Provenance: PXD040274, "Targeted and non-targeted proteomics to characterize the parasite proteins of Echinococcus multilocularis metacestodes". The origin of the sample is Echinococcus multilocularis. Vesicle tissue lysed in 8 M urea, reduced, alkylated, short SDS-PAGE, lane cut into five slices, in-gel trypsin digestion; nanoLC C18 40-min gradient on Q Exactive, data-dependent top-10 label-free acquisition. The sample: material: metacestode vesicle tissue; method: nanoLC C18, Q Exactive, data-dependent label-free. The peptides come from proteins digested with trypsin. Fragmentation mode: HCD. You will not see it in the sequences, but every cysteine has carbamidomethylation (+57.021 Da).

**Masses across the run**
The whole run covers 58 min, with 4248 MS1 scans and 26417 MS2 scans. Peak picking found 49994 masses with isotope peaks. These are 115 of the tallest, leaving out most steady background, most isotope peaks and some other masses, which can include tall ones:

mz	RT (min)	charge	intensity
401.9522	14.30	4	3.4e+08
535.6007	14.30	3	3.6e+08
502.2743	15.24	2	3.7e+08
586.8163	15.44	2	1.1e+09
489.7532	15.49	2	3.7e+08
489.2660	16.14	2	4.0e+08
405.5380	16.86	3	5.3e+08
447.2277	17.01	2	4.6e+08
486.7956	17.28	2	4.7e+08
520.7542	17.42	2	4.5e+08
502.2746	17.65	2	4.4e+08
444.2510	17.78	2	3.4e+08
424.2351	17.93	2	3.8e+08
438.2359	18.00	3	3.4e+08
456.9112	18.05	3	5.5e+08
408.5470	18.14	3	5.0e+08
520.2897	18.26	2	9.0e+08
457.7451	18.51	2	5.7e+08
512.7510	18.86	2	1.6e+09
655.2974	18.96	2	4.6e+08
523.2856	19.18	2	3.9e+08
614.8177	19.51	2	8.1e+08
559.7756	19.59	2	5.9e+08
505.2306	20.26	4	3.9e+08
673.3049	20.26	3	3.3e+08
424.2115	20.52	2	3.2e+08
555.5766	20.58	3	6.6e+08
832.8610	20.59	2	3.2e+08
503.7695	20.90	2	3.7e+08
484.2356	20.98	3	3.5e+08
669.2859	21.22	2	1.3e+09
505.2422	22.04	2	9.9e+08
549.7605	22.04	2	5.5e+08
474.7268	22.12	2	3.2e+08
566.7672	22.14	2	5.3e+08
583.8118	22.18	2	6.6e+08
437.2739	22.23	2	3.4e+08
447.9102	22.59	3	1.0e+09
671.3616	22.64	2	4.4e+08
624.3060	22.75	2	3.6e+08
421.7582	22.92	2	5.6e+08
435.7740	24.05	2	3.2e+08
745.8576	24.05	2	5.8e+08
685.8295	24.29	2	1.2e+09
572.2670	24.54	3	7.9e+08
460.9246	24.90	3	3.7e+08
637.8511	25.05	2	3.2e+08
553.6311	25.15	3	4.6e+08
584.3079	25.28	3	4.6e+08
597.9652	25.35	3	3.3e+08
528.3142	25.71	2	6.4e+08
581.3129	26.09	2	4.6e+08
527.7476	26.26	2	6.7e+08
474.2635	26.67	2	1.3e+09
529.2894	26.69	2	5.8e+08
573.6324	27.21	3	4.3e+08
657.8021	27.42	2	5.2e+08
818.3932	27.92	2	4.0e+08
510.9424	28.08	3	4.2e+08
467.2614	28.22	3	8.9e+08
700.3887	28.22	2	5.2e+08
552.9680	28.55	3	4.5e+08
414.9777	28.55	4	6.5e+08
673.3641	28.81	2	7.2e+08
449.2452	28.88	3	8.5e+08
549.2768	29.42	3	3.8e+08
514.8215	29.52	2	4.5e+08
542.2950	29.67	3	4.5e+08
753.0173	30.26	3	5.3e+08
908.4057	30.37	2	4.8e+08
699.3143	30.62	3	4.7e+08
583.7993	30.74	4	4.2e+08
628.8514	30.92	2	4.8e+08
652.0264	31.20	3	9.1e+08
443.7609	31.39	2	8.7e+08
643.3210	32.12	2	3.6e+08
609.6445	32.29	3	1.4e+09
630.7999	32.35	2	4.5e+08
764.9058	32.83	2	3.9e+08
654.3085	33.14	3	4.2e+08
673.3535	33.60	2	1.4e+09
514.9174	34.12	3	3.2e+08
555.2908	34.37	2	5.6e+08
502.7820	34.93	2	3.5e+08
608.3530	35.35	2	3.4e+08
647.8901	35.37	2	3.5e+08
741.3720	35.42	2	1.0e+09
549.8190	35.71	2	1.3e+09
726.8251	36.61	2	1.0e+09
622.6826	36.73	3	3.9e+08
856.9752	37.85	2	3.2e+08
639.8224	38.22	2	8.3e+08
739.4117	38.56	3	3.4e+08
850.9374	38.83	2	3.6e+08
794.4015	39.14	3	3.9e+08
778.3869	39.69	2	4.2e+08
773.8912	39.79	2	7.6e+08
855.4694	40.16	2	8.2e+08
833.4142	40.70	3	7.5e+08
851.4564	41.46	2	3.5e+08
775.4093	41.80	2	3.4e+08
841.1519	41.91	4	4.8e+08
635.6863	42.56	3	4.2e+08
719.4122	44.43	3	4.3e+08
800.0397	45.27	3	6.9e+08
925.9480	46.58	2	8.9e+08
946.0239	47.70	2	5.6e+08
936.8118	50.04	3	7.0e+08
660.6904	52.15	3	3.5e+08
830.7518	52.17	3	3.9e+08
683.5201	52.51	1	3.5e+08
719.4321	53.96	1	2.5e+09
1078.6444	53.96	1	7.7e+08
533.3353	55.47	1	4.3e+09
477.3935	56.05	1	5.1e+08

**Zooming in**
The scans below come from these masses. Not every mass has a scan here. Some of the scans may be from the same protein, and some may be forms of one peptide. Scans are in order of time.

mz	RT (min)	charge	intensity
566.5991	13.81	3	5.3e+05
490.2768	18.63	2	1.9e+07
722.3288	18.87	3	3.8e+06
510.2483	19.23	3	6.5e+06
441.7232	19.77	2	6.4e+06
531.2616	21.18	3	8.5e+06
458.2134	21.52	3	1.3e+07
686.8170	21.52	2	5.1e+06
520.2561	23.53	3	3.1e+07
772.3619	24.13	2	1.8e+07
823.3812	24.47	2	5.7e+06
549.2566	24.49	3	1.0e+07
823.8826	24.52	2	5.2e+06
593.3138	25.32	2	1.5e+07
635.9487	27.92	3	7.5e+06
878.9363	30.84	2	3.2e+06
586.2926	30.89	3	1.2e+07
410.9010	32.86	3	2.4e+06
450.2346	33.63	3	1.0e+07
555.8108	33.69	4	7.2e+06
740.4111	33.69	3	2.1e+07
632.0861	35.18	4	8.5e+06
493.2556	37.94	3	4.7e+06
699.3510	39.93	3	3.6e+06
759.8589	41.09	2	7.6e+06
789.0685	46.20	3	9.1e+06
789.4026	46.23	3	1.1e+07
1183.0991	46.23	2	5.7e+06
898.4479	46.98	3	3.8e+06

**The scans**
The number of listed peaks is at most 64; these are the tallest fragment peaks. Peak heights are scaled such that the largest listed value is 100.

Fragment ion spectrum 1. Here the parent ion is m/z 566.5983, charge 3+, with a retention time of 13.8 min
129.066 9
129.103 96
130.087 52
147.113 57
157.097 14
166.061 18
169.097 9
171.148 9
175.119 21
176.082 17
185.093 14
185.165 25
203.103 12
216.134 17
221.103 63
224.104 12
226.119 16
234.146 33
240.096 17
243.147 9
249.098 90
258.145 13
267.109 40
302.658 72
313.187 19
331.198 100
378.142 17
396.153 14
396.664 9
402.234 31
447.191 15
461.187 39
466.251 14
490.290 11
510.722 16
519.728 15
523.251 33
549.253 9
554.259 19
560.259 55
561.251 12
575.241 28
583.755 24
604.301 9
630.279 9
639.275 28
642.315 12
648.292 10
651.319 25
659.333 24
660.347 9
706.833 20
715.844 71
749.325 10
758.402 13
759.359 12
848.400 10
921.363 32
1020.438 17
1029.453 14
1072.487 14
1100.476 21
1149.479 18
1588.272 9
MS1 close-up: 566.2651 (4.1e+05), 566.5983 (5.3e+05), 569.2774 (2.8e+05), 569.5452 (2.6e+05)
Peak identities: 147.113 [y1 +K]; 234.146 [y2 +S]; 331.198 [y3 +P]; 402.234 [y4 +A]; 659.333 [y6 +EQ]; 758.402 [y7 +V]; 651.319 [y11++]; 715.844 [y12++ +E]; 523.251 [y13+++ +H]; 267.109 [b2 +EH]; 396.153 [b3 +E]; 519.728 [b8++]; 129.103 [y1-H2O]; 130.087 [y1-NH3]; 216.134 [y2-H2O]; 313.187 [y3-H2O]; 157.097 [y3-H2O++]; 642.315 [y6-NH3]; 706.833 [y12-H2O++]; 249.098 [b2-H2O]; 378.142 [b3-H2O]; 396.664 [b6-H2O++]; 921.363 [b7-H2O]; 461.187 [b7-H2O++]; 1020.438 [b8-H2O]; 510.722 [b8-H2O++]; 1149.479 [b9-H2O]; 575.241 [b9-H2O++]; 639.275 [b10-H2O++]; 560.259 [p-H2O+++]; 169.097 [internal AP]; 185.093 [internal PS]
Leading candidate: EHEEREEVEQAPSK as its M+1 isotope (prob. 0.99)

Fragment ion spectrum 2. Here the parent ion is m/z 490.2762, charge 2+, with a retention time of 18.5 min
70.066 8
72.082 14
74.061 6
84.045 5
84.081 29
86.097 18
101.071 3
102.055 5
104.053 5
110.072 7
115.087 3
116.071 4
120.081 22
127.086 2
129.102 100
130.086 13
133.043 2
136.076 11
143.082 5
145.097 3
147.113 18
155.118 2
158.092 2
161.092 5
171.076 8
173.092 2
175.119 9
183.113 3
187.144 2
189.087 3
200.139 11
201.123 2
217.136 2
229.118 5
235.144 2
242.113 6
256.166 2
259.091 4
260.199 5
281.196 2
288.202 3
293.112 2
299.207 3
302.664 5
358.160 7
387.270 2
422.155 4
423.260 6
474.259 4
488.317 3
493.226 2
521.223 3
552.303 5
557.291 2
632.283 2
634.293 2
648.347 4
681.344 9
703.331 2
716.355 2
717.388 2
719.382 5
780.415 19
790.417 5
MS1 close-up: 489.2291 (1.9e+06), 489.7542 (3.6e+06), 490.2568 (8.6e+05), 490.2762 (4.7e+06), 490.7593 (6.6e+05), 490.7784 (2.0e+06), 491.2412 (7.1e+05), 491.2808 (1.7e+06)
Peak identities: 147.113 [y1 +K]; 260.199 [y2 +L]; 423.260 [y3 +Y]; 552.303 [y4 +E]; 681.344 [y5 +E]; 780.415 [y6 +V]; 200.139 [b2 +AK]; 299.207 [b3 +V]; 557.291 [b5 +EE]; 129.102 [y1-H2O]; 130.086 [y1-NH3]; 183.113 [b2-NH3]; 281.196 [b3-H2O]; 703.331 [b6-NH3]; 358.160 [internal VEE]; 422.155 [internal EEY]; 521.223 [internal VEEY]; 72.082 [immonium V]; 84.045 [immonium E-H2O]; 84.081 [immonium K-NH3]; 86.097 [immonium L/I]; 102.055 [immonium E]; 136.076 [immonium Y]
Leading candidate: AKVEEYLK (prob. 0.99)

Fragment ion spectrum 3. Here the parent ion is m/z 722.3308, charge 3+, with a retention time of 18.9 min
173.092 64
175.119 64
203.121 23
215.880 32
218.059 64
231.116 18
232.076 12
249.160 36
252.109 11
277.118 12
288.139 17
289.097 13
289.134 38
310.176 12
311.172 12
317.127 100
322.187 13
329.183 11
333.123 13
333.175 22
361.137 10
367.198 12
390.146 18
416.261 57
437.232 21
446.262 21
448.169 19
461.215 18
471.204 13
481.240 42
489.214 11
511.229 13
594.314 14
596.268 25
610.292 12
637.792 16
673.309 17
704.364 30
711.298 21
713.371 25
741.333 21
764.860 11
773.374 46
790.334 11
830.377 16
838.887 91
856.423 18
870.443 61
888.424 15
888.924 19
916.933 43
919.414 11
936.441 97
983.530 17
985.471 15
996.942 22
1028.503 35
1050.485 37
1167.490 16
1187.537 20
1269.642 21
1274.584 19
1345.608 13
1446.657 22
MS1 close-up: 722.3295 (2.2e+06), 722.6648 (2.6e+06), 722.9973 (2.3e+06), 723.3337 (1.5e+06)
Peak identities: 310.176 [y2 +YK]; 367.198 [y3 +G]; 481.240 [y4 +N]; 596.268 [y5 +D]; 711.298 [y6 +D]; 936.441 [y8 +PK]; 1050.485 [y9 +N]; 1187.537 [y10 +H]; 1274.584 [y11 +S]; 637.792 [y11++]; 1345.608 [y12 +A]; 673.309 [y12++]; 1446.657 [y13 +T]; 773.374 [y14++ +V]; 838.887 [y15++ +M]; 888.424 [y16++ +V]; 916.933 [y17++ +G]; 996.942 [y18++ +C]; 173.092 [b2 +TA]; 333.123 [b3 +C]; 390.146 [b4 +G]; 489.214 [b5 +V]; 919.414 [y8-NH3]; 764.860 [y14-NH3++]; 830.377 [y15-NH3++]; 471.204 [b5-H2O]; 461.215 [a5]; 203.121 [internal VM-CO]; 218.059 [internal CG]; 231.116 [internal VM]; 232.076 [internal AC]; 252.109 [internal HN]; 288.139 [internal GVM]; 289.097 [internal ACG]; 317.127 [internal CGV]; 448.169 [internal CGVM]; 888.924 [y16++ isotope]
Leading candidate: TACGVMVTASHNPKDDNGYK (prob. 0.99)
Likely also present: ISQLEGERDAAVR/2 at m/z 722.38, with 175.119 [y1]; 329.183 [b3]; 416.261 [y4]; 1028.503 [b9]; 1269.642 [b12]

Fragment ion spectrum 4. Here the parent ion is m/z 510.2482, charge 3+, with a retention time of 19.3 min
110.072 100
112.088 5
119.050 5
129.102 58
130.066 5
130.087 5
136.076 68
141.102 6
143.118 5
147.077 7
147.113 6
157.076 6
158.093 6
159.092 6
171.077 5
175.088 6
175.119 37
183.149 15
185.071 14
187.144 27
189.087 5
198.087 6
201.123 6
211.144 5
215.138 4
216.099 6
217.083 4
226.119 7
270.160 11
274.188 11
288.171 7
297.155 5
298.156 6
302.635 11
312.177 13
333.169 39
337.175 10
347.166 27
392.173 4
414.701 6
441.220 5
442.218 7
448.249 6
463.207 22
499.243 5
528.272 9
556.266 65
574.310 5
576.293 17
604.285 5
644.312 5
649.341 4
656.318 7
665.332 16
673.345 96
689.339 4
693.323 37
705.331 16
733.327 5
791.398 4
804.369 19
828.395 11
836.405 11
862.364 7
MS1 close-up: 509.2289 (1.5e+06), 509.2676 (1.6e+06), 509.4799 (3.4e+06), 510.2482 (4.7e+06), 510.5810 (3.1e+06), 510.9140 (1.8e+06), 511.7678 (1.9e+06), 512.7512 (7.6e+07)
Peak identities: 175.119 [y1 +R]; 392.173 [y3 +CG]; 463.207 [y4 +A]; 576.293 [y5 +L]; 673.345 [y6 +P]; 337.175 [y6++]; 836.405 [y7 +Y]; 442.218 [b4]; 499.243 [b5 +G]; 556.266 [b6 +G]; 693.323 [b7 +H]; 347.166 [b7++]; 158.093 [y1-NH3]; 656.318 [y6-NH3]; 528.272 [a6]; 665.332 [a7]; 183.149 [internal PL-CO]; 211.144 [internal PL]; 110.072 [immonium H]; 112.088 [immonium R-NH3]; 136.076 [immonium Y]
Leading candidate: RMPGGGHYPLACGR (prob. 0.99)

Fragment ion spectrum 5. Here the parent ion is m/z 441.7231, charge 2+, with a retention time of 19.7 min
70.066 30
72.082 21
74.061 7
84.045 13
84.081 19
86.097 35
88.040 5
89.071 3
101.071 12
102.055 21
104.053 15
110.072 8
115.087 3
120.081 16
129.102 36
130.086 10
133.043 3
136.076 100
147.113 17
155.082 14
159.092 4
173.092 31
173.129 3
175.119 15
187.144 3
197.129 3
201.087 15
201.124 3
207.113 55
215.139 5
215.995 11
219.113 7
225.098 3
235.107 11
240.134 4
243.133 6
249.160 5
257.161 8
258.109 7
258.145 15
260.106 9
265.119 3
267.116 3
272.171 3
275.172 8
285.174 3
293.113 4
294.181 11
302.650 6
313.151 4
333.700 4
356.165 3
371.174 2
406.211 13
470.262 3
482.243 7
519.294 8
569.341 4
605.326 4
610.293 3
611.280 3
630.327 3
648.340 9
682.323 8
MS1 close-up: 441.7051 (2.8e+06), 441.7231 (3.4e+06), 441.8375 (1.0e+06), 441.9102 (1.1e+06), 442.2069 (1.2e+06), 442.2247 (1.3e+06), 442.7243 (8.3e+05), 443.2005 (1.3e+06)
Peak identities: 147.113 [y1 +K]; 275.172 [y2 +Q]; 406.211 [y3 +M]; 519.294 [y4 +I]; 648.340 [y5 +E]; 235.107 [b2 +AY]; 129.102 [y1-H2O]; 130.086 [y1-NH3]; 257.161 [y2-H2O]; 258.145 [y2-NH3]; 630.327 [y5-H2O]; 207.113 [a2]; 215.139 [internal EI-CO]; 243.133 [internal EI]; 260.106 [internal MQ]; 265.119 [internal YE-CO]; 293.113 [internal YE]; 84.045 [immonium E-H2O]; 84.081 [immonium K-NH3]; 86.097 [immonium L/I]; 101.071 [immonium Q]; 102.055 [immonium E]; 104.053 [immonium M]; 136.076 [immonium Y]
Leading candidate: AYEIMQK (prob. 0.99)

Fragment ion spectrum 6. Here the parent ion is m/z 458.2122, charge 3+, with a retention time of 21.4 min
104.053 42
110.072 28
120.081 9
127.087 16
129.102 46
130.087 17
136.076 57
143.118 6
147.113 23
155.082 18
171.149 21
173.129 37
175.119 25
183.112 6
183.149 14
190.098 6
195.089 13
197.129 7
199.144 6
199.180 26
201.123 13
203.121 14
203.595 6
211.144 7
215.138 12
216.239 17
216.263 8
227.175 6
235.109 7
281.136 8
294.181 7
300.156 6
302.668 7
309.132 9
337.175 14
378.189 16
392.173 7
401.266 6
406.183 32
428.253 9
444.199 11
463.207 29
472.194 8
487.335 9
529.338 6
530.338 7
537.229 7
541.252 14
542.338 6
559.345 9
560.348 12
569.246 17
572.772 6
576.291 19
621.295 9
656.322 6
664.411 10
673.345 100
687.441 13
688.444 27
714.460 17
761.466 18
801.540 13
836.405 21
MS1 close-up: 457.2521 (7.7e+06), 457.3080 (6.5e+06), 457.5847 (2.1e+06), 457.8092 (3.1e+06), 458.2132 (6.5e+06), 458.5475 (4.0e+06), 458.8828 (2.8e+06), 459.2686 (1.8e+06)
Against scan 4, the neutral mass is about 156.11 Da lighter. Shared peaks include that scan's y1, y3, y4, y5, y6, y6++ and y7. Shifted by that mass: scan 4's b7 to 537.229 (b6 here).
Peak identities: 175.119 [y1 +R]; 392.173 [y3 +CG]; 463.207 [y4 +A]; 576.291 [y5 +L]; 673.345 [y6 +P]; 337.175 [y6++]; 836.405 [y7 +Y]; 572.772 [y11++]; 621.295 [y12++ +P]; 537.229 [b6]; 656.322 [y6-NH3]; 309.132 [internal GGGH]; 406.183 [internal PGGGH]; 569.246 [internal PGGGHY]; 104.053 [immonium M]; 110.072 [immonium H]; 136.076 [immonium Y]
Leading candidate: MPGGGHYPLACGR (prob. 0.99)

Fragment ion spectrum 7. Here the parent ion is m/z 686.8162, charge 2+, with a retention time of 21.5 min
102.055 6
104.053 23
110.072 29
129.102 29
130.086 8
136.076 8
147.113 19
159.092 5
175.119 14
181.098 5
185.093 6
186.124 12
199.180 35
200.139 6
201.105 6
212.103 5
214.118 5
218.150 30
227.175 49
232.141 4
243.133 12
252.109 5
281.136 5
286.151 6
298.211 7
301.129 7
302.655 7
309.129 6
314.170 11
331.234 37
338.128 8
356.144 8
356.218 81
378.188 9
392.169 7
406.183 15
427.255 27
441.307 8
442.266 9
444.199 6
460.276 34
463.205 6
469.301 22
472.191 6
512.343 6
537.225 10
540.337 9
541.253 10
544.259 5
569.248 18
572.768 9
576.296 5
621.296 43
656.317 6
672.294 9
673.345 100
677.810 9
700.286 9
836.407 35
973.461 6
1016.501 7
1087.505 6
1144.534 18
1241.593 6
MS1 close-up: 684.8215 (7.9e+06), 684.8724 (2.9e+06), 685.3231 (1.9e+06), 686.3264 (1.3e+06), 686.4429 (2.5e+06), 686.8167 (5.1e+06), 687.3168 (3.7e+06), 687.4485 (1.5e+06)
The same neutral mass as scan 6, at another charge and at about the same time. Recurring here: scan 6's y1, y3, y4, y5, y6, y7, y11++ and y12++.
Peak identities: 175.119 [y1 +R]; 232.141 [y2 +G]; 392.169 [y3 +C]; 463.205 [y4 +A]; 576.296 [y5 +L]; 673.345 [y6 +P]; 836.407 [y7 +Y]; 973.461 [y8 +H]; 1087.505 [y10 +GG]; 544.259 [y10++]; 1144.534 [y11 +G]; 572.768 [y11++]; 1241.593 [y12 +P]; 621.296 [y12++]; 537.225 [b6]; 700.286 [b7 +Y]; 656.317 [y6-NH3]; 201.105 [a2]; 672.294 [a7]; 677.810 [p-H2O++]; 212.103 [internal PGG]; 252.109 [internal GGH]; 309.129 [internal GGGH]; 406.183 [internal PGGGH]; 569.248 [internal PGGGHY]; 104.053 [immonium M]; 110.072 [immonium H]; 136.076 [immonium Y]
Leading candidate: MPGGGHYPLACGR (prob. 0.99)

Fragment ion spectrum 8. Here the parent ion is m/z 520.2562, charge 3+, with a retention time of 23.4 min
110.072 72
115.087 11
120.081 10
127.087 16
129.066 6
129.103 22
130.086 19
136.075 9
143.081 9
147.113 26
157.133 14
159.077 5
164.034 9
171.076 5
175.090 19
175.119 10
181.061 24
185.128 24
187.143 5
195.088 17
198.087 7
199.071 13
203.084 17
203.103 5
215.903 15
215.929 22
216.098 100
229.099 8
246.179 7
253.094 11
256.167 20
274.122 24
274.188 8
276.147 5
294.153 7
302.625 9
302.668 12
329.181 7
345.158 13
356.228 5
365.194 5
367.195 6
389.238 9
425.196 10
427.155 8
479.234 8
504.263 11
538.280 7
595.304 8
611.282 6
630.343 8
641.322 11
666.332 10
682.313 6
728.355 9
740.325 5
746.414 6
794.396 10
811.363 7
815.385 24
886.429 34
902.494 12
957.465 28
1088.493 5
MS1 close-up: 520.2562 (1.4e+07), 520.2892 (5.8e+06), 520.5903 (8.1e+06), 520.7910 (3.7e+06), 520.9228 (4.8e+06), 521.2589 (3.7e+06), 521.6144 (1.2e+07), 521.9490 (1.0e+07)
Peak identities: 147.113 [y1 +K]; 389.238 [y3 +LE]; 504.263 [y4 +D]; 641.322 [y5 +H]; 728.355 [y6 +S]; 815.385 [y7 +S]; 886.429 [y8 +A]; 957.465 [y9 +A]; 479.234 [y9++]; 1088.493 [y10 +M]; 216.098 [b2 +SQ]; 329.181 [b3 +I]; 129.103 [y1-H2O]; 130.086 [y1-NH3]; 198.087 [b2-H2O]; 199.071 [b2-NH3]; 115.087 [internal AA-CO]; 143.081 [internal AA]; 157.133 [internal IA-CO]; 159.077 [internal AS]; 175.090 [internal AM-CO]; 185.128 [internal IA]; 203.084 [internal AM]; 253.094 [internal HD]; 256.167 [internal IAA]; 274.122 [internal AAM]; 345.158 [internal AAMA]; 427.155 [internal SSHD]; 110.072 [immonium H]
Leading candidate: SQIAAMAASSHDLEK (prob. 0.99)

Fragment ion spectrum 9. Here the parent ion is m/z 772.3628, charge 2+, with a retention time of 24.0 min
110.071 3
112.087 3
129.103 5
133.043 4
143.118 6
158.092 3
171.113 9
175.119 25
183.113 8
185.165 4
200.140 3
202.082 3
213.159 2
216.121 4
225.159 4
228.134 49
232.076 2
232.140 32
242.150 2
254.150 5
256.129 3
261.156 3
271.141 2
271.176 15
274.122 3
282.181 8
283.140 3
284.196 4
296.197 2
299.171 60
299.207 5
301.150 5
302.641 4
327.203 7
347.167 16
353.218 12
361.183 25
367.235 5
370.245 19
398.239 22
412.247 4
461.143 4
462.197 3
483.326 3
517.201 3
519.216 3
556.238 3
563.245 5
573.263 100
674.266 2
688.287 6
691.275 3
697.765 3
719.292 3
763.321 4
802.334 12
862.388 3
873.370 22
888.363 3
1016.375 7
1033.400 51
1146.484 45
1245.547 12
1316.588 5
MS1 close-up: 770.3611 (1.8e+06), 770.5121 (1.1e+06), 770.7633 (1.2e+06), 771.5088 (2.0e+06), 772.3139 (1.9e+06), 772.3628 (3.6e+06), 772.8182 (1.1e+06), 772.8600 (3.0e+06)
Peak identities: 175.119 [y1 +R]; 361.183 [y3 +AD]; 573.263 [y5 +PD]; 688.287 [y6 +D]; 802.334 [y7 +N]; 873.370 [y8 +A]; 1033.400 [y9 +C]; 517.201 [y9++]; 1146.484 [y10 +I]; 1245.547 [y11 +V]; 1316.588 [y12 +A]; 228.134 [b3 +AGV]; 299.171 [b4 +A]; 398.239 [b5 +V]; 158.092 [y1-NH3]; 556.238 [y5-NH3]; 1016.375 [y9-NH3]; 200.140 [a3]; 271.176 [a4]; 370.245 [a5]; 143.118 [internal VA-CO]; 171.113 [internal VA]; 185.165 [internal VI-CO]; 213.159 [internal VI]; 232.076 [internal CA]; 274.122 [internal IC]; 284.196 [internal AVI]; 327.203 [internal GVAV]; 461.143 [internal CAND]; 112.087 [immonium R-NH3]; 133.043 [immonium C(cam)]
Leading candidate: AGVAVICANDPDADR (prob. 0.99)

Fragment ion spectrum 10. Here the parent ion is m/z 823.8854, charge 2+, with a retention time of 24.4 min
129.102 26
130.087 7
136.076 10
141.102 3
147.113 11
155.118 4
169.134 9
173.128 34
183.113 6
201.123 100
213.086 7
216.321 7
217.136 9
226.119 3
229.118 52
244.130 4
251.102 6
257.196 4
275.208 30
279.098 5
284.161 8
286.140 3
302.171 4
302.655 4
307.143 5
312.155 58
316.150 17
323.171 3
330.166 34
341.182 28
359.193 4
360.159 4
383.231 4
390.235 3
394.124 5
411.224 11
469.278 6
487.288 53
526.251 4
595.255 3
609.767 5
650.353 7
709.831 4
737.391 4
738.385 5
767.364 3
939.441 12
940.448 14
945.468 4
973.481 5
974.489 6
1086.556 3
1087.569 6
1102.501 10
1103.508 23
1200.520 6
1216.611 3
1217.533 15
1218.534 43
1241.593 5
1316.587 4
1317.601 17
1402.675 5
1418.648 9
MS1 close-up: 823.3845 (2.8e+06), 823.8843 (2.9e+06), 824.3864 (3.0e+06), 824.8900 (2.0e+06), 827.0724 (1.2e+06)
Peak identities: 147.113 [y1 +K]; 275.208 [y2 +K]; 390.235 [y3 +D]; 487.288 [y4 +P]; 650.353 [y5 +Y]; 939.441 [y8 +DSS]; 1102.501 [y9 +Y]; 1217.533 [y10 +D]; 229.118 [b2 +DL]; 330.166 [b3 +T]; 129.102 [y1-H2O]; 130.087 [y1-NH3]; 257.196 [y2-H2O]; 469.278 [y4-H2O]; 312.155 [b3-H2O]; 411.224 [b4-H2O]; 526.251 [b5-H2O]; 201.123 [a2]; 302.171 [a3]; 213.086 [internal PD]; 244.130 [internal DK]; 251.102 [internal SY]; 279.098 [internal DY]; 316.150 [internal TVD]; 341.182 [internal PDK]; 394.124 [internal DYD]; 136.076 [immonium Y]; 940.448 [y8 isotope]; 1103.508 [y9 isotope]; 1218.534 [y10 isotope]
Leading candidate: DLTVDYDSSYPDKK as its M+1 isotope (prob. 0.99)

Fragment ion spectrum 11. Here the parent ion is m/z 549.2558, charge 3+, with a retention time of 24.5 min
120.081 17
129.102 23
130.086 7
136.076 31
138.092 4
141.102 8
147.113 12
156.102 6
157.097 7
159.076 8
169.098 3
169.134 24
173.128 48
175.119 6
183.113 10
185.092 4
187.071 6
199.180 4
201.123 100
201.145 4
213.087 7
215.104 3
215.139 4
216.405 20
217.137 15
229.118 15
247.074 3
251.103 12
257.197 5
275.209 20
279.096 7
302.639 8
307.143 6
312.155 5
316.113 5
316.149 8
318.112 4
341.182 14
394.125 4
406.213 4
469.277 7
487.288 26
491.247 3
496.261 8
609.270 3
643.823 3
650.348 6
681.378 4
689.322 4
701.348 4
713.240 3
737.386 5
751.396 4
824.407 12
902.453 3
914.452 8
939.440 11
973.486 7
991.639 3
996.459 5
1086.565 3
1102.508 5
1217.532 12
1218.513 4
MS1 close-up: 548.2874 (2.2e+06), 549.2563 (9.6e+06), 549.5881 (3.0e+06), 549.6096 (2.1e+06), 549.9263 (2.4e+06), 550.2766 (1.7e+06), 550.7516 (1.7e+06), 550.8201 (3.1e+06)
Peak identities: 147.113 [y1 +K]; 275.209 [y2 +K]; 487.288 [y4 +PD]; 650.348 [y5 +Y]; 737.386 [y6 +S]; 824.407 [y7 +S]; 939.440 [y8 +D]; 1102.508 [y9 +Y]; 1217.532 [y10 +D]; 609.270 [y10++]; 229.118 [b2 +DL]; 129.102 [y1-H2O]; 130.086 [y1-NH3]; 257.197 [y2-H2O]; 469.277 [y4-H2O]; 312.155 [b3-H2O]; 689.322 [b6-H2O]; 201.123 [a2]; 185.092 [internal PD-CO]; 213.087 [internal PD]; 215.104 [internal VD]; 215.139 [internal LT]; 251.103 [internal SY]; 279.096 [internal DY]; 316.149 [internal TVD]; 341.182 [internal PDK]; 394.125 [internal DYD]; 136.076 [immonium Y]
Leading candidate: DLTVDYDSSYPDKK (prob. 0.99)

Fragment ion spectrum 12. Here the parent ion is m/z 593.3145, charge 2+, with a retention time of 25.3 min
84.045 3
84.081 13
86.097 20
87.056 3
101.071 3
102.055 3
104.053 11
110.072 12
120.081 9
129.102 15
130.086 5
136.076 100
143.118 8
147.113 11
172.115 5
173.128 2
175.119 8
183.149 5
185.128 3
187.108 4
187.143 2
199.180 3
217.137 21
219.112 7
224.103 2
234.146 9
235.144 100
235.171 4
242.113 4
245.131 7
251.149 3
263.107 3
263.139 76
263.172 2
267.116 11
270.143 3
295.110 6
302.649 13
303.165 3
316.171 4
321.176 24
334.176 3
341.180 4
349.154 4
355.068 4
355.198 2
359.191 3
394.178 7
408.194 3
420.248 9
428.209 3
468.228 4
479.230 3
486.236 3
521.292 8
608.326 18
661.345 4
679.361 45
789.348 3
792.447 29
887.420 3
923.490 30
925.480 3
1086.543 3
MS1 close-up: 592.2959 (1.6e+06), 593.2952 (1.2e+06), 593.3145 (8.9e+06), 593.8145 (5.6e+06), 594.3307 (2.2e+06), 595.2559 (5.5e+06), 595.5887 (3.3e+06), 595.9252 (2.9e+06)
Peak identities: 147.113 [y1 +K]; 234.146 [y2 +S]; 321.176 [y3 +S]; 420.248 [y4 +V]; 521.292 [y5 +T]; 608.326 [y6 +S]; 679.361 [y7 +A]; 792.447 [y8 +I]; 923.490 [y9 +M]; 1086.543 [y10 +Y]; 263.139 [b2 +VY]; 394.178 [b3 +M]; 129.102 [y1-H2O]; 130.086 [y1-NH3]; 303.165 [y3-H2O]; 661.345 [y7-H2O]; 245.131 [b2-H2O]; 235.144 [a2]; 185.128 [internal IA]; 187.108 [internal VS]; 267.116 [internal YM-CO]; 295.110 [internal YM]; 316.171 [internal MIA]; 359.191 [internal ASTV]; 408.194 [internal YMI]; 479.230 [internal YMIA]; 84.081 [immonium K-NH3]; 86.097 [immonium L/I]; 104.053 [immonium M]; 136.076 [immonium Y]
Leading candidate: VYMIASTVSSK (prob. 0.99)

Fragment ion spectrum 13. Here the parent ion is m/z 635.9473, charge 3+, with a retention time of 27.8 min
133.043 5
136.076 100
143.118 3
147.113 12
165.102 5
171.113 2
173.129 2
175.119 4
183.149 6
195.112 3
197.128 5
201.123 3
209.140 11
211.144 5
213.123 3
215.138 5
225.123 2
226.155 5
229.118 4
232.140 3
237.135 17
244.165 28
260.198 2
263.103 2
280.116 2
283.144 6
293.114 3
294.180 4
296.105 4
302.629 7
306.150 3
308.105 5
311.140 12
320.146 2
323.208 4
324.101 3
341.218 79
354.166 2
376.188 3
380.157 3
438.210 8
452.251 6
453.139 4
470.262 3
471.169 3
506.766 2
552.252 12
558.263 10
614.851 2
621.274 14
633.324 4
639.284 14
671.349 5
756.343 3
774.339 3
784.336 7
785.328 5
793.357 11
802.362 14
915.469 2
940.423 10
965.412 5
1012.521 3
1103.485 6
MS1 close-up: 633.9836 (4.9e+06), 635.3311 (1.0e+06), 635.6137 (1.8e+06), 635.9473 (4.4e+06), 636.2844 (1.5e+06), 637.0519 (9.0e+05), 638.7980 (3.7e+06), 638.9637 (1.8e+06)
Peak identities: 147.113 [y1 +K]; 244.165 [y2 +P]; 341.218 [y3 +P]; 171.113 [y3++]; 470.262 [y4 +E]; 633.324 [y5 +Y]; 793.357 [y6 +C]; 940.423 [y7 +F]; 1103.485 [y8 +Y]; 237.135 [b2 +HV]; 438.210 [b4 +SN]; 552.252 [b5 +N]; 639.284 [b6 +S]; 320.146 [b6++]; 965.412 [b8 +YY]; 226.155 [y2-H2O]; 323.208 [y3-H2O]; 452.251 [y4-H2O]; 621.274 [b6-H2O]; 311.140 [b6-H2O++]; 784.336 [b7-H2O]; 785.328 [b7-NH3]; 209.140 [a2]; 195.112 [internal PP]; 293.114 [internal YE]; 296.105 [internal CY-CO]; 308.105 [internal FC]; 324.101 [internal CY]; 471.169 [internal YFC]; 133.043 [immonium C(cam)]; 136.076 [immonium Y]
Leading candidate: HVSNNSYYFCYEPPK as its M+1 isotope (prob. 0.99)

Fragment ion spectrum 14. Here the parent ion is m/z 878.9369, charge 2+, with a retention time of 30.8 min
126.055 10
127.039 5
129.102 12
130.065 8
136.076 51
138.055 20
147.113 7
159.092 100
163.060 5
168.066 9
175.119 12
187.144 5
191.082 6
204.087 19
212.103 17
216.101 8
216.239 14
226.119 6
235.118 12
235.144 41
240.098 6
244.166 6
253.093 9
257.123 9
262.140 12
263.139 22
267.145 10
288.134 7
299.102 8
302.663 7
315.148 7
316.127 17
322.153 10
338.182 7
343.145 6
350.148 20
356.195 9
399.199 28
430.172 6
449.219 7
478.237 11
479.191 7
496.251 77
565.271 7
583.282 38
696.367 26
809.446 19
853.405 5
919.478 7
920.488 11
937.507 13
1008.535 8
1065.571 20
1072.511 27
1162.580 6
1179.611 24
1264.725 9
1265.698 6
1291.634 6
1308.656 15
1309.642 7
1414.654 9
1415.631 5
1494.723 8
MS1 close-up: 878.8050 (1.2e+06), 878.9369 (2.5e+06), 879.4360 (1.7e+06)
Peak identities: 147.113 [y1 +K]; 262.140 [y2 +D]; 399.199 [y3 +H]; 496.251 [y4 +P]; 583.282 [y5 +S]; 696.367 [y6 +L]; 809.446 [y7 +I]; 937.507 [y8 +Q]; 1065.571 [y10 +GA]; 1179.611 [y11 +N]; 1308.656 [y12 +E]; 1494.723 [y13 +W]; 263.139 [b2 +VY]; 449.219 [b3 +W]; 129.102 [y1-H2O]; 478.237 [y4-H2O]; 565.271 [y5-H2O]; 920.488 [y8-NH3]; 1162.580 [y11-NH3]; 1291.634 [y12-NH3]; 235.144 [a2]; 235.118 [internal PH]; 253.093 [internal HD]; 257.123 [internal GAQ]; 288.134 [internal WE-CO]; 316.127 [internal WE]; 322.153 [internal SPH]; 350.148 [internal YW]; 430.172 [internal WEN]; 479.191 [internal YWE]; 136.076 [immonium Y]; 159.092 [immonium W]
Leading candidate: VYWENGAQILSPHDK (prob. 0.99)

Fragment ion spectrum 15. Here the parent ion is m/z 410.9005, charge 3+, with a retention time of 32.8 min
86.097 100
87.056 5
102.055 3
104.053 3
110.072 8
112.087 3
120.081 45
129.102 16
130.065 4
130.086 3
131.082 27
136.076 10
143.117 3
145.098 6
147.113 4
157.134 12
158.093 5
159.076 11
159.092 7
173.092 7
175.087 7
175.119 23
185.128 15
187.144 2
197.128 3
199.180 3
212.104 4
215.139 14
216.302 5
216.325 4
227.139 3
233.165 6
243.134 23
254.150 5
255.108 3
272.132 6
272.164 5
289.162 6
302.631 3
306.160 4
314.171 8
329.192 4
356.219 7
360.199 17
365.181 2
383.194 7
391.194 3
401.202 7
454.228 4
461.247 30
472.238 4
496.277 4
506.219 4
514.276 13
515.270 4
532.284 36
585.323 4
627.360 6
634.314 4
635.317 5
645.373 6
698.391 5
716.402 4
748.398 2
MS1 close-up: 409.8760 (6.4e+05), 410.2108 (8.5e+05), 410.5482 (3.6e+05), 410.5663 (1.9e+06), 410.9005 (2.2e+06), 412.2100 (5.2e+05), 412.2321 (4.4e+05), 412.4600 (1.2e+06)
Peak identities: 175.119 [y1 +R]; 289.162 [y2 +N]; 360.199 [y3 +A]; 461.247 [y4 +T]; 532.284 [y5 +A]; 645.373 [y6 +I]; 716.402 [y7 +A]; 159.076 [b2 +SA]; 401.202 [b4 +LE]; 585.323 [b6 +LA]; 158.093 [y1-NH3]; 272.132 [y2-NH3]; 514.276 [y5-H2O]; 627.360 [y6-H2O]; 698.391 [y7-H2O]; 254.150 [b3-H2O]; 383.194 [b4-H2O]; 496.277 [b5-H2O]; 131.082 [a2]; 145.098 [internal AT-CO]; 157.134 [internal AL-CO]; 173.092 [internal AT]; 185.128 [internal AL]; 215.139 [internal LE-CO]; 243.134 [internal LE]; 314.171 [internal ALE]; 356.219 [internal LEL]; 86.097 [immonium L/I]; 87.056 [immonium N]; 102.055 [immonium E]; 112.087 [immonium R-NH3]
Leading candidate: SALELAIATANR as its M+1 isotope (prob. 0.99)

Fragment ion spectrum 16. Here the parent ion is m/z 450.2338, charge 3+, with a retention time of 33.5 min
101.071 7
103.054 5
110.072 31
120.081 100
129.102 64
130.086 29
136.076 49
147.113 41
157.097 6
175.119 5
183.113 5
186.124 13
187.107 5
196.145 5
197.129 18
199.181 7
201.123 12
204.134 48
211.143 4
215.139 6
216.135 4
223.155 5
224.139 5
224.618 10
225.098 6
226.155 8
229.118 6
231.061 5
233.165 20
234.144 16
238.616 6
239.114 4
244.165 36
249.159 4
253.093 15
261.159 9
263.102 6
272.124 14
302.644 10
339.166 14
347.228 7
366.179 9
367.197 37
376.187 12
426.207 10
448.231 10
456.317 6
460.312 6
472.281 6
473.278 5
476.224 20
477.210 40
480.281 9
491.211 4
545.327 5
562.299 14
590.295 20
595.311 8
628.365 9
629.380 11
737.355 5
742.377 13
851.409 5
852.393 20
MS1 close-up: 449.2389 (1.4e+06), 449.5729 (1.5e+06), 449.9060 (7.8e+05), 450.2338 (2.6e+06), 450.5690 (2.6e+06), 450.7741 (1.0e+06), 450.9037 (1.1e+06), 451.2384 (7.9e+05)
Peak identities: 147.113 [y1 +K]; 204.134 [y2 +G]; 367.197 [y3 +Y]; 480.281 [y4 +I]; 595.311 [y5 +D]; 742.377 [y6 +F]; 129.102 [y1-H2O]; 130.086 [y1-NH3]; 186.124 [y2-H2O]; 187.107 [y2-NH3]; 224.139 [b2-H2O]; 339.166 [b3-H2O]; 476.224 [b4-H2O]; 477.210 [b4-NH3]; 238.616 [b4-H2O++]; 590.295 [b5-NH3]; 737.355 [b6-NH3]; 851.409 [b7-H2O]; 852.393 [b7-NH3]; 426.207 [b7-H2O++]; 101.071 [a1]; 201.123 [internal LD-CO]; 225.098 [internal DH-CO]; 229.118 [internal LD]; 233.165 [internal IF-CO]; 253.093 [internal DH]; 261.159 [internal IF]; 263.102 [internal FD]; 366.179 [internal LDH]; 376.187 [internal IFD]; 110.072 [immonium H]; 120.081 [immonium F]; 136.076 [immonium Y]
Leading candidate: QLDHIFDIYGK (prob. 0.99)

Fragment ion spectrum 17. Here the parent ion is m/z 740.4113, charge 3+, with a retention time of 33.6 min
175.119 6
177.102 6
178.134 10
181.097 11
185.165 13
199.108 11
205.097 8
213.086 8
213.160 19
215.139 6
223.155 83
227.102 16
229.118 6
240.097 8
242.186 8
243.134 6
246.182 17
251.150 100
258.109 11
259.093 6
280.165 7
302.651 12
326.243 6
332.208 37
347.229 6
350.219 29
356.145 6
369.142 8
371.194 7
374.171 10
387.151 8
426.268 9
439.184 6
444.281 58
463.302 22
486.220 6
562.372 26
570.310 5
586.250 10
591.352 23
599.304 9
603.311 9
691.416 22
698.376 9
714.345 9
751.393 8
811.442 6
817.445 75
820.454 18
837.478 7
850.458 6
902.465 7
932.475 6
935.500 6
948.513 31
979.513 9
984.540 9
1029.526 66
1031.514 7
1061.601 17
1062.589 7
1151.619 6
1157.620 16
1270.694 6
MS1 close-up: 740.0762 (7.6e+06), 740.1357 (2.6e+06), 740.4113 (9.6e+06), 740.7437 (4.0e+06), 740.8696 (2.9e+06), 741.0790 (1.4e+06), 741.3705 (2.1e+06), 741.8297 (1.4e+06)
Peak identities: 246.182 [y2 +VK]; 347.229 [y3 +T]; 444.281 [y4 +P]; 591.352 [y5 +F]; 817.445 [y7 +PE]; 932.475 [y8 +D]; 1029.526 [y9 +P]; 1157.620 [y10 +K]; 1270.694 [y11 +I]; 984.540 [y17++]; 251.150 [b2 +HL]; 350.219 [b3 +V]; 463.302 [b4 +L]; 562.372 [b5 +V]; 691.416 [b6 +E]; 820.454 [b7 +E]; 948.513 [b8 +Q]; 1061.601 [b9 +I]; 426.268 [y4-H2O]; 570.310 [y10-H2O++]; 332.208 [b3-H2O]; 223.155 [a2]; 181.097 [internal PT-H2O]; 185.165 [internal LV-CO]; 199.108 [internal PT]; 213.086 [internal PD]; 213.160 [internal LV]; 227.102 [internal PE]; 229.118 [internal VE]; 240.097 [internal EQ-H2O]; 242.186 [internal IK]; 258.109 [internal EQ]; 259.093 [internal EE]; 326.243 [internal LVL]; 369.142 [internal EEQ-H2O]; 371.194 [internal EQI]; 374.171 [internal PEF]; 387.151 [internal EEQ]; 439.184 [internal PDPE]; 486.220 [internal VEEQ]; 586.250 [internal PDPEF]
Leading candidate: HLVLVEEQIKPDPEFPTVK as its M+1 isotope (prob. 0.99)

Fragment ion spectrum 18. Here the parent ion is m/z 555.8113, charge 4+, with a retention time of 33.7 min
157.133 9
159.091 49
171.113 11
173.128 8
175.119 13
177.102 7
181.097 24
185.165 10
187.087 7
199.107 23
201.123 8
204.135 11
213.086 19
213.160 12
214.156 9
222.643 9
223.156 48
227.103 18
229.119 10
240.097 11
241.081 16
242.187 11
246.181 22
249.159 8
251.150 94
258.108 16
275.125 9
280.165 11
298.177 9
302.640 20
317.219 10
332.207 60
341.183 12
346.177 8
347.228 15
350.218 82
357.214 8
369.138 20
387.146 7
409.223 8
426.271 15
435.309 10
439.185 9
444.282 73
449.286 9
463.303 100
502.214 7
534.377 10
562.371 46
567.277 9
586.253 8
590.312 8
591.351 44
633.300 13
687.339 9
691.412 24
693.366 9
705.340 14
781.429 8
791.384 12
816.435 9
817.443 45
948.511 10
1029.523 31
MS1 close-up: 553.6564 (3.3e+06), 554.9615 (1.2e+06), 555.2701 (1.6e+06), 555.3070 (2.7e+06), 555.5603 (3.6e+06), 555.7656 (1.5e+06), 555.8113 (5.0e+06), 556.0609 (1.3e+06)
Peak identities: 246.181 [y2 +VK]; 347.228 [y3 +T]; 444.282 [y4 +P]; 222.643 [y4++]; 591.351 [y5 +F]; 817.443 [y7 +PE]; 409.223 [y7++]; 1029.523 [y9 +PD]; 251.150 [b2 +HL]; 350.218 [b3 +V]; 463.303 [b4 +L]; 562.371 [b5 +V]; 691.412 [b6 +E]; 948.511 [b8 +EQ]; 426.271 [y4-H2O]; 332.207 [b3-H2O]; 223.156 [a2]; 435.309 [a4]; 534.377 [a5]; 171.113 [internal PT-CO]; 173.128 [internal TV-CO]; 181.097 [internal PT-H2O]; 185.165 [internal LV-CO]; 199.107 [internal PT]; 201.123 [internal TV]; 213.086 [internal PD]; 213.160 [internal LV]; 227.103 [internal PE]; 229.119 [internal VE]; 240.097 [internal EQ-H2O]; 242.187 [internal IK]; 258.108 [internal EQ]; 280.165 [internal PTV-H2O]; 298.177 [internal PTV]; 341.183 [internal KPD]; 346.177 [internal FPT]; 439.185 [internal PDPE]; 586.253 [internal PDPEF]
Leading candidate: HLVLVEEQIKPDPEFPTVK as its M+2 isotope (prob. 0.99)

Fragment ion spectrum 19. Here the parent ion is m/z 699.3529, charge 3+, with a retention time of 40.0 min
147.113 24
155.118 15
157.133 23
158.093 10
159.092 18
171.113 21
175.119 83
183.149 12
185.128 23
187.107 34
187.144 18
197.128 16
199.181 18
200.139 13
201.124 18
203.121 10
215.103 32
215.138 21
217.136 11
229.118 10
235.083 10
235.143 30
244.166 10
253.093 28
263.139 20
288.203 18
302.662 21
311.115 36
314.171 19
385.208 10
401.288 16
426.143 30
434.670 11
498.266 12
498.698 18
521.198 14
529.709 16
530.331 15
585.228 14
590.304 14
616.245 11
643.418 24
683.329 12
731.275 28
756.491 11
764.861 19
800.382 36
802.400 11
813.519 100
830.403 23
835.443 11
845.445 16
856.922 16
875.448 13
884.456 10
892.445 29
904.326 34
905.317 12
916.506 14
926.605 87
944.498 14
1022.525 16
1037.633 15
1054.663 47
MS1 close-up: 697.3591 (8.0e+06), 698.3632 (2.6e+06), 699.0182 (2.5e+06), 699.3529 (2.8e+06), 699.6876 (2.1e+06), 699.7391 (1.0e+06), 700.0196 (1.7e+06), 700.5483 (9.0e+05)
Peak identities: -
Leading candidate: not identified

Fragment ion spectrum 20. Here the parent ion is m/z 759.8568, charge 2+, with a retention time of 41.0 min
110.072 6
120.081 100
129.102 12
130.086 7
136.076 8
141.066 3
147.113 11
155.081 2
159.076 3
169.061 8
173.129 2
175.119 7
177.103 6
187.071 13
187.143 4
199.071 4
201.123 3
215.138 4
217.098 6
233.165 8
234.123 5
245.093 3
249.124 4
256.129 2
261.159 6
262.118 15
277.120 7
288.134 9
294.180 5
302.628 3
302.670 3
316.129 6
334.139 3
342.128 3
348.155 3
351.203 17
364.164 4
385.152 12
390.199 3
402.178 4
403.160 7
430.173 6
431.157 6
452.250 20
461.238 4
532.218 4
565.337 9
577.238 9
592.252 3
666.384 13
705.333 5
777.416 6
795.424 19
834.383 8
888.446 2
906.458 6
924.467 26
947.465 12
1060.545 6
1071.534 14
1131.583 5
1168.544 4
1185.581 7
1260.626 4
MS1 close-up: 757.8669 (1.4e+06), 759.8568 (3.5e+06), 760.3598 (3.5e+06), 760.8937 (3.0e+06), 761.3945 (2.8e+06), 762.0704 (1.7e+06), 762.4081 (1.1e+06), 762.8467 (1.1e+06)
Peak identities: 147.113 [y1 +K]; 294.180 [y2 +F]; 351.203 [y3 +G]; 452.250 [y4 +T]; 565.337 [y5 +L]; 666.384 [y6 +T]; 795.424 [y7 +E]; 924.467 [y8 +E]; 1071.534 [y9 +F]; 1185.581 [y10 +N]; 187.071 [b2 +EG]; 334.139 [b3 +F]; 129.102 [y1-H2O]; 130.086 [y1-NH3]; 777.416 [y7-H2O]; 906.458 [y8-H2O]; 1168.544 [y10-NH3]; 169.061 [b2-H2O]; 316.129 [b3-H2O]; 430.173 [b4-H2O]; 431.157 [b4-NH3]; 577.238 [b5-H2O]; 159.076 [a2]; 187.143 [internal TL-CO]; 215.138 [internal TL]; 234.123 [internal FN-CO]; 249.124 [internal FE-CO]; 262.118 [internal FN]; 277.120 [internal FE]; 120.081 [immonium F]
Leading candidate: EGFNFEETLTGFK (prob. 0.99)

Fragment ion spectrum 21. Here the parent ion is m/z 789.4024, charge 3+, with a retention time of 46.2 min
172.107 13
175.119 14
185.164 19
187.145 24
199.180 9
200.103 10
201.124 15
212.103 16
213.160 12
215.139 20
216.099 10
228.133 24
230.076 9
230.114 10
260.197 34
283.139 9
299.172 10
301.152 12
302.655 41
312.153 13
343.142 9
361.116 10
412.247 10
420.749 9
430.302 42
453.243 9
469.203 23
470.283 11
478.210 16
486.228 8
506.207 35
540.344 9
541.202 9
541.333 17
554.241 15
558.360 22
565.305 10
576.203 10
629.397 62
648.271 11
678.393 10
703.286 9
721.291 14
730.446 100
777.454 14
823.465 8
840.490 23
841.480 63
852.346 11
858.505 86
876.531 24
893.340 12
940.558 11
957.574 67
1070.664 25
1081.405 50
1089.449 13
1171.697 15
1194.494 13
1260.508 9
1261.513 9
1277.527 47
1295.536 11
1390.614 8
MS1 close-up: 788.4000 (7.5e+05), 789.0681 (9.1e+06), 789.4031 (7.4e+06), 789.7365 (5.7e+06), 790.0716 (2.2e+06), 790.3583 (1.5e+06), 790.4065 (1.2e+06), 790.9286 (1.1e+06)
Peak identities: 260.197 [y2 +LK]; 187.145 [y3++ +L]; 430.302 [y4 +G]; 558.360 [y5 +Q]; 629.397 [y6 +A]; 730.446 [y7 +T]; 858.505 [y8 +Q]; 957.574 [y9 +V]; 1070.664 [y10 +I]; 1171.697 [y11 +T]; 343.142 [b4]; 506.207 [b5 +Y]; 721.291 [b7 +SQ]; 852.346 [b8 +M]; 1081.405 [b10 +ND]; 1194.494 [b11 +L]; 1295.536 [b12 +T]; 541.333 [y5-NH3]; 840.490 [y8-H2O]; 841.480 [y8-NH3]; 420.749 [y8-H2O++]; 470.283 [y9-H2O++]; 703.286 [b7-H2O]; 1277.527 [b12-H2O]; 1390.614 [b13-H2O]; 478.210 [a5]; 172.107 [internal AQ-CO]; 185.164 [internal IV-CO]; 200.103 [internal AQ]; 212.103 [internal GPG]; 213.160 [internal IV]; 215.139 [internal LT]; 216.099 [internal SQ]; 228.133 [internal VQ]; 230.076 [internal ND]; 230.114 [internal QT]; 283.139 [internal QTA-H2O]; 299.172 [internal QGL]; 301.152 [internal QTA]; 361.116 [internal MND]
Leading candidate: MGPGYSQMNDLTIVQTAQGLLK as its M+1 isotope (prob. 0.99)

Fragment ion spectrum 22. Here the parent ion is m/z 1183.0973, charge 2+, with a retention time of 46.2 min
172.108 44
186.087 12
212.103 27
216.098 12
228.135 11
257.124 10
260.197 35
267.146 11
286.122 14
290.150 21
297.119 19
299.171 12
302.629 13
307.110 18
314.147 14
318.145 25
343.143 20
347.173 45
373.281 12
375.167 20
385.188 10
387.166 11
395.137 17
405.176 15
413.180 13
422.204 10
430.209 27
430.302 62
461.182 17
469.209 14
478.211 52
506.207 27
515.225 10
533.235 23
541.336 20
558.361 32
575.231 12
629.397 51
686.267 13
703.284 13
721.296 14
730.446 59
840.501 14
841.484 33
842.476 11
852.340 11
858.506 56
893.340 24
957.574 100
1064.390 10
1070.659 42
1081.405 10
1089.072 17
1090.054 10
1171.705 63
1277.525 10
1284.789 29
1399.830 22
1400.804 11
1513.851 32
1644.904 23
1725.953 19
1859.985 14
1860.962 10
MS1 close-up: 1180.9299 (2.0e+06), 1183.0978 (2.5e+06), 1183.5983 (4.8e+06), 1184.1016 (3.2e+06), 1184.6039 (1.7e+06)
Peak identities: 260.197 [y2 +LK]; 373.281 [y3 +L]; 430.302 [y4 +G]; 558.361 [y5 +Q]; 629.397 [y6 +A]; 730.446 [y7 +T]; 858.506 [y8 +Q]; 957.574 [y9 +V]; 1070.659 [y10 +I]; 1171.705 [y11 +T]; 1284.789 [y12 +L]; 1513.851 [y14 +ND]; 1644.904 [y15 +M]; 1859.985 [y17 +SQ]; 1089.072 [y20++ +PGY]; 286.122 [b3 +MGP]; 343.143 [b4 +G]; 506.207 [b5 +Y]; 721.296 [b7 +SQ]; 852.340 [b8 +M]; 1081.405 [b10 +ND]; 541.336 [y5-NH3]; 840.501 [y8-H2O]; 841.484 [y8-NH3]; 575.231 [b6-H2O]; 703.284 [b7-H2O]; 1064.390 [b10-NH3]; 1277.525 [b12-H2O]; 478.211 [a5]; 186.087 [internal QG]; 212.103 [internal GPG]; 216.098 [internal SQ]; 228.135 [internal VQ]; 257.124 [internal AQG]; 299.171 [internal QGL]; 318.145 [internal PGY]; 375.167 [internal GPGY]; 405.176 [internal PGYS]; 461.182 [internal SQMN]; 533.235 [internal PGYSQ]
Leading candidate: MGPGYSQMNDLTIVQTAQGLLK (prob. 0.99)

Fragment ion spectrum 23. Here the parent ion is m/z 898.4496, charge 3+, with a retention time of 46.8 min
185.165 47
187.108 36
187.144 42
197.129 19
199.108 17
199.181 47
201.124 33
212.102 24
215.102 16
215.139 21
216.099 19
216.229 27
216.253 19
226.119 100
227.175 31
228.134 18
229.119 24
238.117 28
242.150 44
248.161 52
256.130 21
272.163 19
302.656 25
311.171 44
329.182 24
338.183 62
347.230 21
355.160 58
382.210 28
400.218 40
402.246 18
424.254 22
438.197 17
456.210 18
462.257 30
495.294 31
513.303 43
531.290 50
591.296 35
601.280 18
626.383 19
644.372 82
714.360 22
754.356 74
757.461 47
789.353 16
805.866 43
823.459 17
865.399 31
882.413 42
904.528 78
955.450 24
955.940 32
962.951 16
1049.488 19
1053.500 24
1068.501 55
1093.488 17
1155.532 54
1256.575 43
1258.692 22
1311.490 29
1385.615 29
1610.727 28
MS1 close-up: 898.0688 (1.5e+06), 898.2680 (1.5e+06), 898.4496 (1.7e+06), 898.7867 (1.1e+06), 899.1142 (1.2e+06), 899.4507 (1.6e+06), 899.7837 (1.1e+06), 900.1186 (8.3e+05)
Peak identities: 248.161 [y2 +TK]; 347.230 [y3 +V]; 462.257 [y4 +D]; 591.296 [y5 +E]; 754.356 [y6 +Y]; 882.413 [y7 +Q]; 1068.501 [y8 +W]; 1155.532 [y9 +S]; 1256.575 [y10 +T]; 1385.615 [y11 +E]; 1610.727 [y13 +PQ]; 805.866 [y13++]; 242.150 [b3 +GIA]; 329.182 [b4 +S]; 400.218 [b5 +A]; 513.303 [b6 +I]; 626.383 [b7 +L]; 865.399 [y7-NH3]; 311.171 [b4-H2O]; 382.210 [b5-H2O]; 495.294 [b6-H2O]; 823.459 [b9-H2O]; 355.160 [internal EPQ]; 456.210 [internal PQET]
Leading candidate: GIASAILQSLEPQETSWQYEDVTK (prob. 0.99)

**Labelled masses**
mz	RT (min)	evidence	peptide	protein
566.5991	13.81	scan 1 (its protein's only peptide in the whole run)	EHEEREEVEQAPSK as its M+1 isotope	39S ribosomal protein L12 mitochondrial (A0A068YG07) (rests on one peptide)
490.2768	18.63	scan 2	AKVEEYLK	Phosphoglucomutase 2 (A0A068YF10)
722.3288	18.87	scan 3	TACGVMVTASHNPKDDNGYK	Phosphoglucomutase 2 (A0A068YF10)
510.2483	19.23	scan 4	RMPGGGHYPLACGR	Phosphoglucomutase 2 (A0A068YF10)
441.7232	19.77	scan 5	AYEIMQK	Phosphoglucomutase 2 (A0A068YF10)
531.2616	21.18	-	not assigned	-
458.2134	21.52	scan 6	MPGGGHYPLACGR	Phosphoglucomutase 2 (A0A068YF10)
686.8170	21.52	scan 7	MPGGGHYPLACGR	Phosphoglucomutase 2 (A0A068YF10)
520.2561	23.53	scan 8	SQIAAMAASSHDLEK	Phosphoglucomutase 2 (A0A068YF10)
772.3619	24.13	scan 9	AGVAVICANDPDADR	Phosphoglucomutase 2 (A0A068YF10)
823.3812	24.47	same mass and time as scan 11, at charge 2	DLTVDYDSSYPDKK	Phosphoglucomutase 2 (A0A068YF10)
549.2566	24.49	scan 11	DLTVDYDSSYPDKK	Phosphoglucomutase 2 (A0A068YF10)
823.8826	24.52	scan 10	DLTVDYDSSYPDKK as its M+1 isotope	Phosphoglucomutase 2 (A0A068YF10)
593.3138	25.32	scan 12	VYMIASTVSSK	Phosphoglucomutase 2 (A0A068YF10)
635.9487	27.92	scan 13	HVSNNSYYFCYEPPK as its M+1 isotope	Phosphoglucomutase 2 (A0A068YF10)
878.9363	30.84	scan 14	VYWENGAQILSPHDK	Phosphoglucomutase 2 (A0A068YF10)
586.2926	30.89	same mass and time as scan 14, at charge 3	VYWENGAQILSPHDK	Phosphoglucomutase 2 (A0A068YF10)
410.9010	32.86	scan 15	SALELAIATANR as its M+1 isotope	Phosphoglucomutase 2 (A0A068YF10)
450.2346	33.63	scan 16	QLDHIFDIYGK	Phosphoglucomutase 2 (A0A068YF10)
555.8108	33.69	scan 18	HLVLVEEQIKPDPEFPTVK as its M+2 isotope	Phosphoglucomutase 2 (A0A068YF10)
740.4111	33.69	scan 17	HLVLVEEQIKPDPEFPTVK as its M+1 isotope	Phosphoglucomutase 2 (A0A068YF10)
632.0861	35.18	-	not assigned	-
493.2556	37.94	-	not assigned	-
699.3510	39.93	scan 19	not assigned	-
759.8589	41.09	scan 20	EGFNFEETLTGFK	Phosphoglucomutase 2 (A0A068YF10)
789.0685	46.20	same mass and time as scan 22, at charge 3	MGPGYSQMNDLTIVQTAQGLLK	Phosphoglucomutase 2 (A0A068YF10)
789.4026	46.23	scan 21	MGPGYSQMNDLTIVQTAQGLLK as its M+1 isotope	Phosphoglucomutase 2 (A0A068YF10)
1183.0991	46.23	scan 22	MGPGYSQMNDLTIVQTAQGLLK	Phosphoglucomutase 2 (A0A068YF10)
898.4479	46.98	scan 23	GIASAILQSLEPQETSWQYEDVTK	Phosphoglucomutase 2 (A0A068YF10)

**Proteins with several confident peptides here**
- Scans 2, 3, 4, 5, 6, 7, 8, 9, 10, 11, 12, 13, 14, 15, 16, 17, 18, 20, 21, 22 and 23: 17 peptides of Phosphoglucomutase 2 (EmuJ_001087500, A0A068YF10). These scans cover residues 7-14, 23-37, 57-78, 141-199, 260-278, 287-313, 357-367, 376-388, 394-400, 449-474, 484-497 and 505-518 of its 598 residues.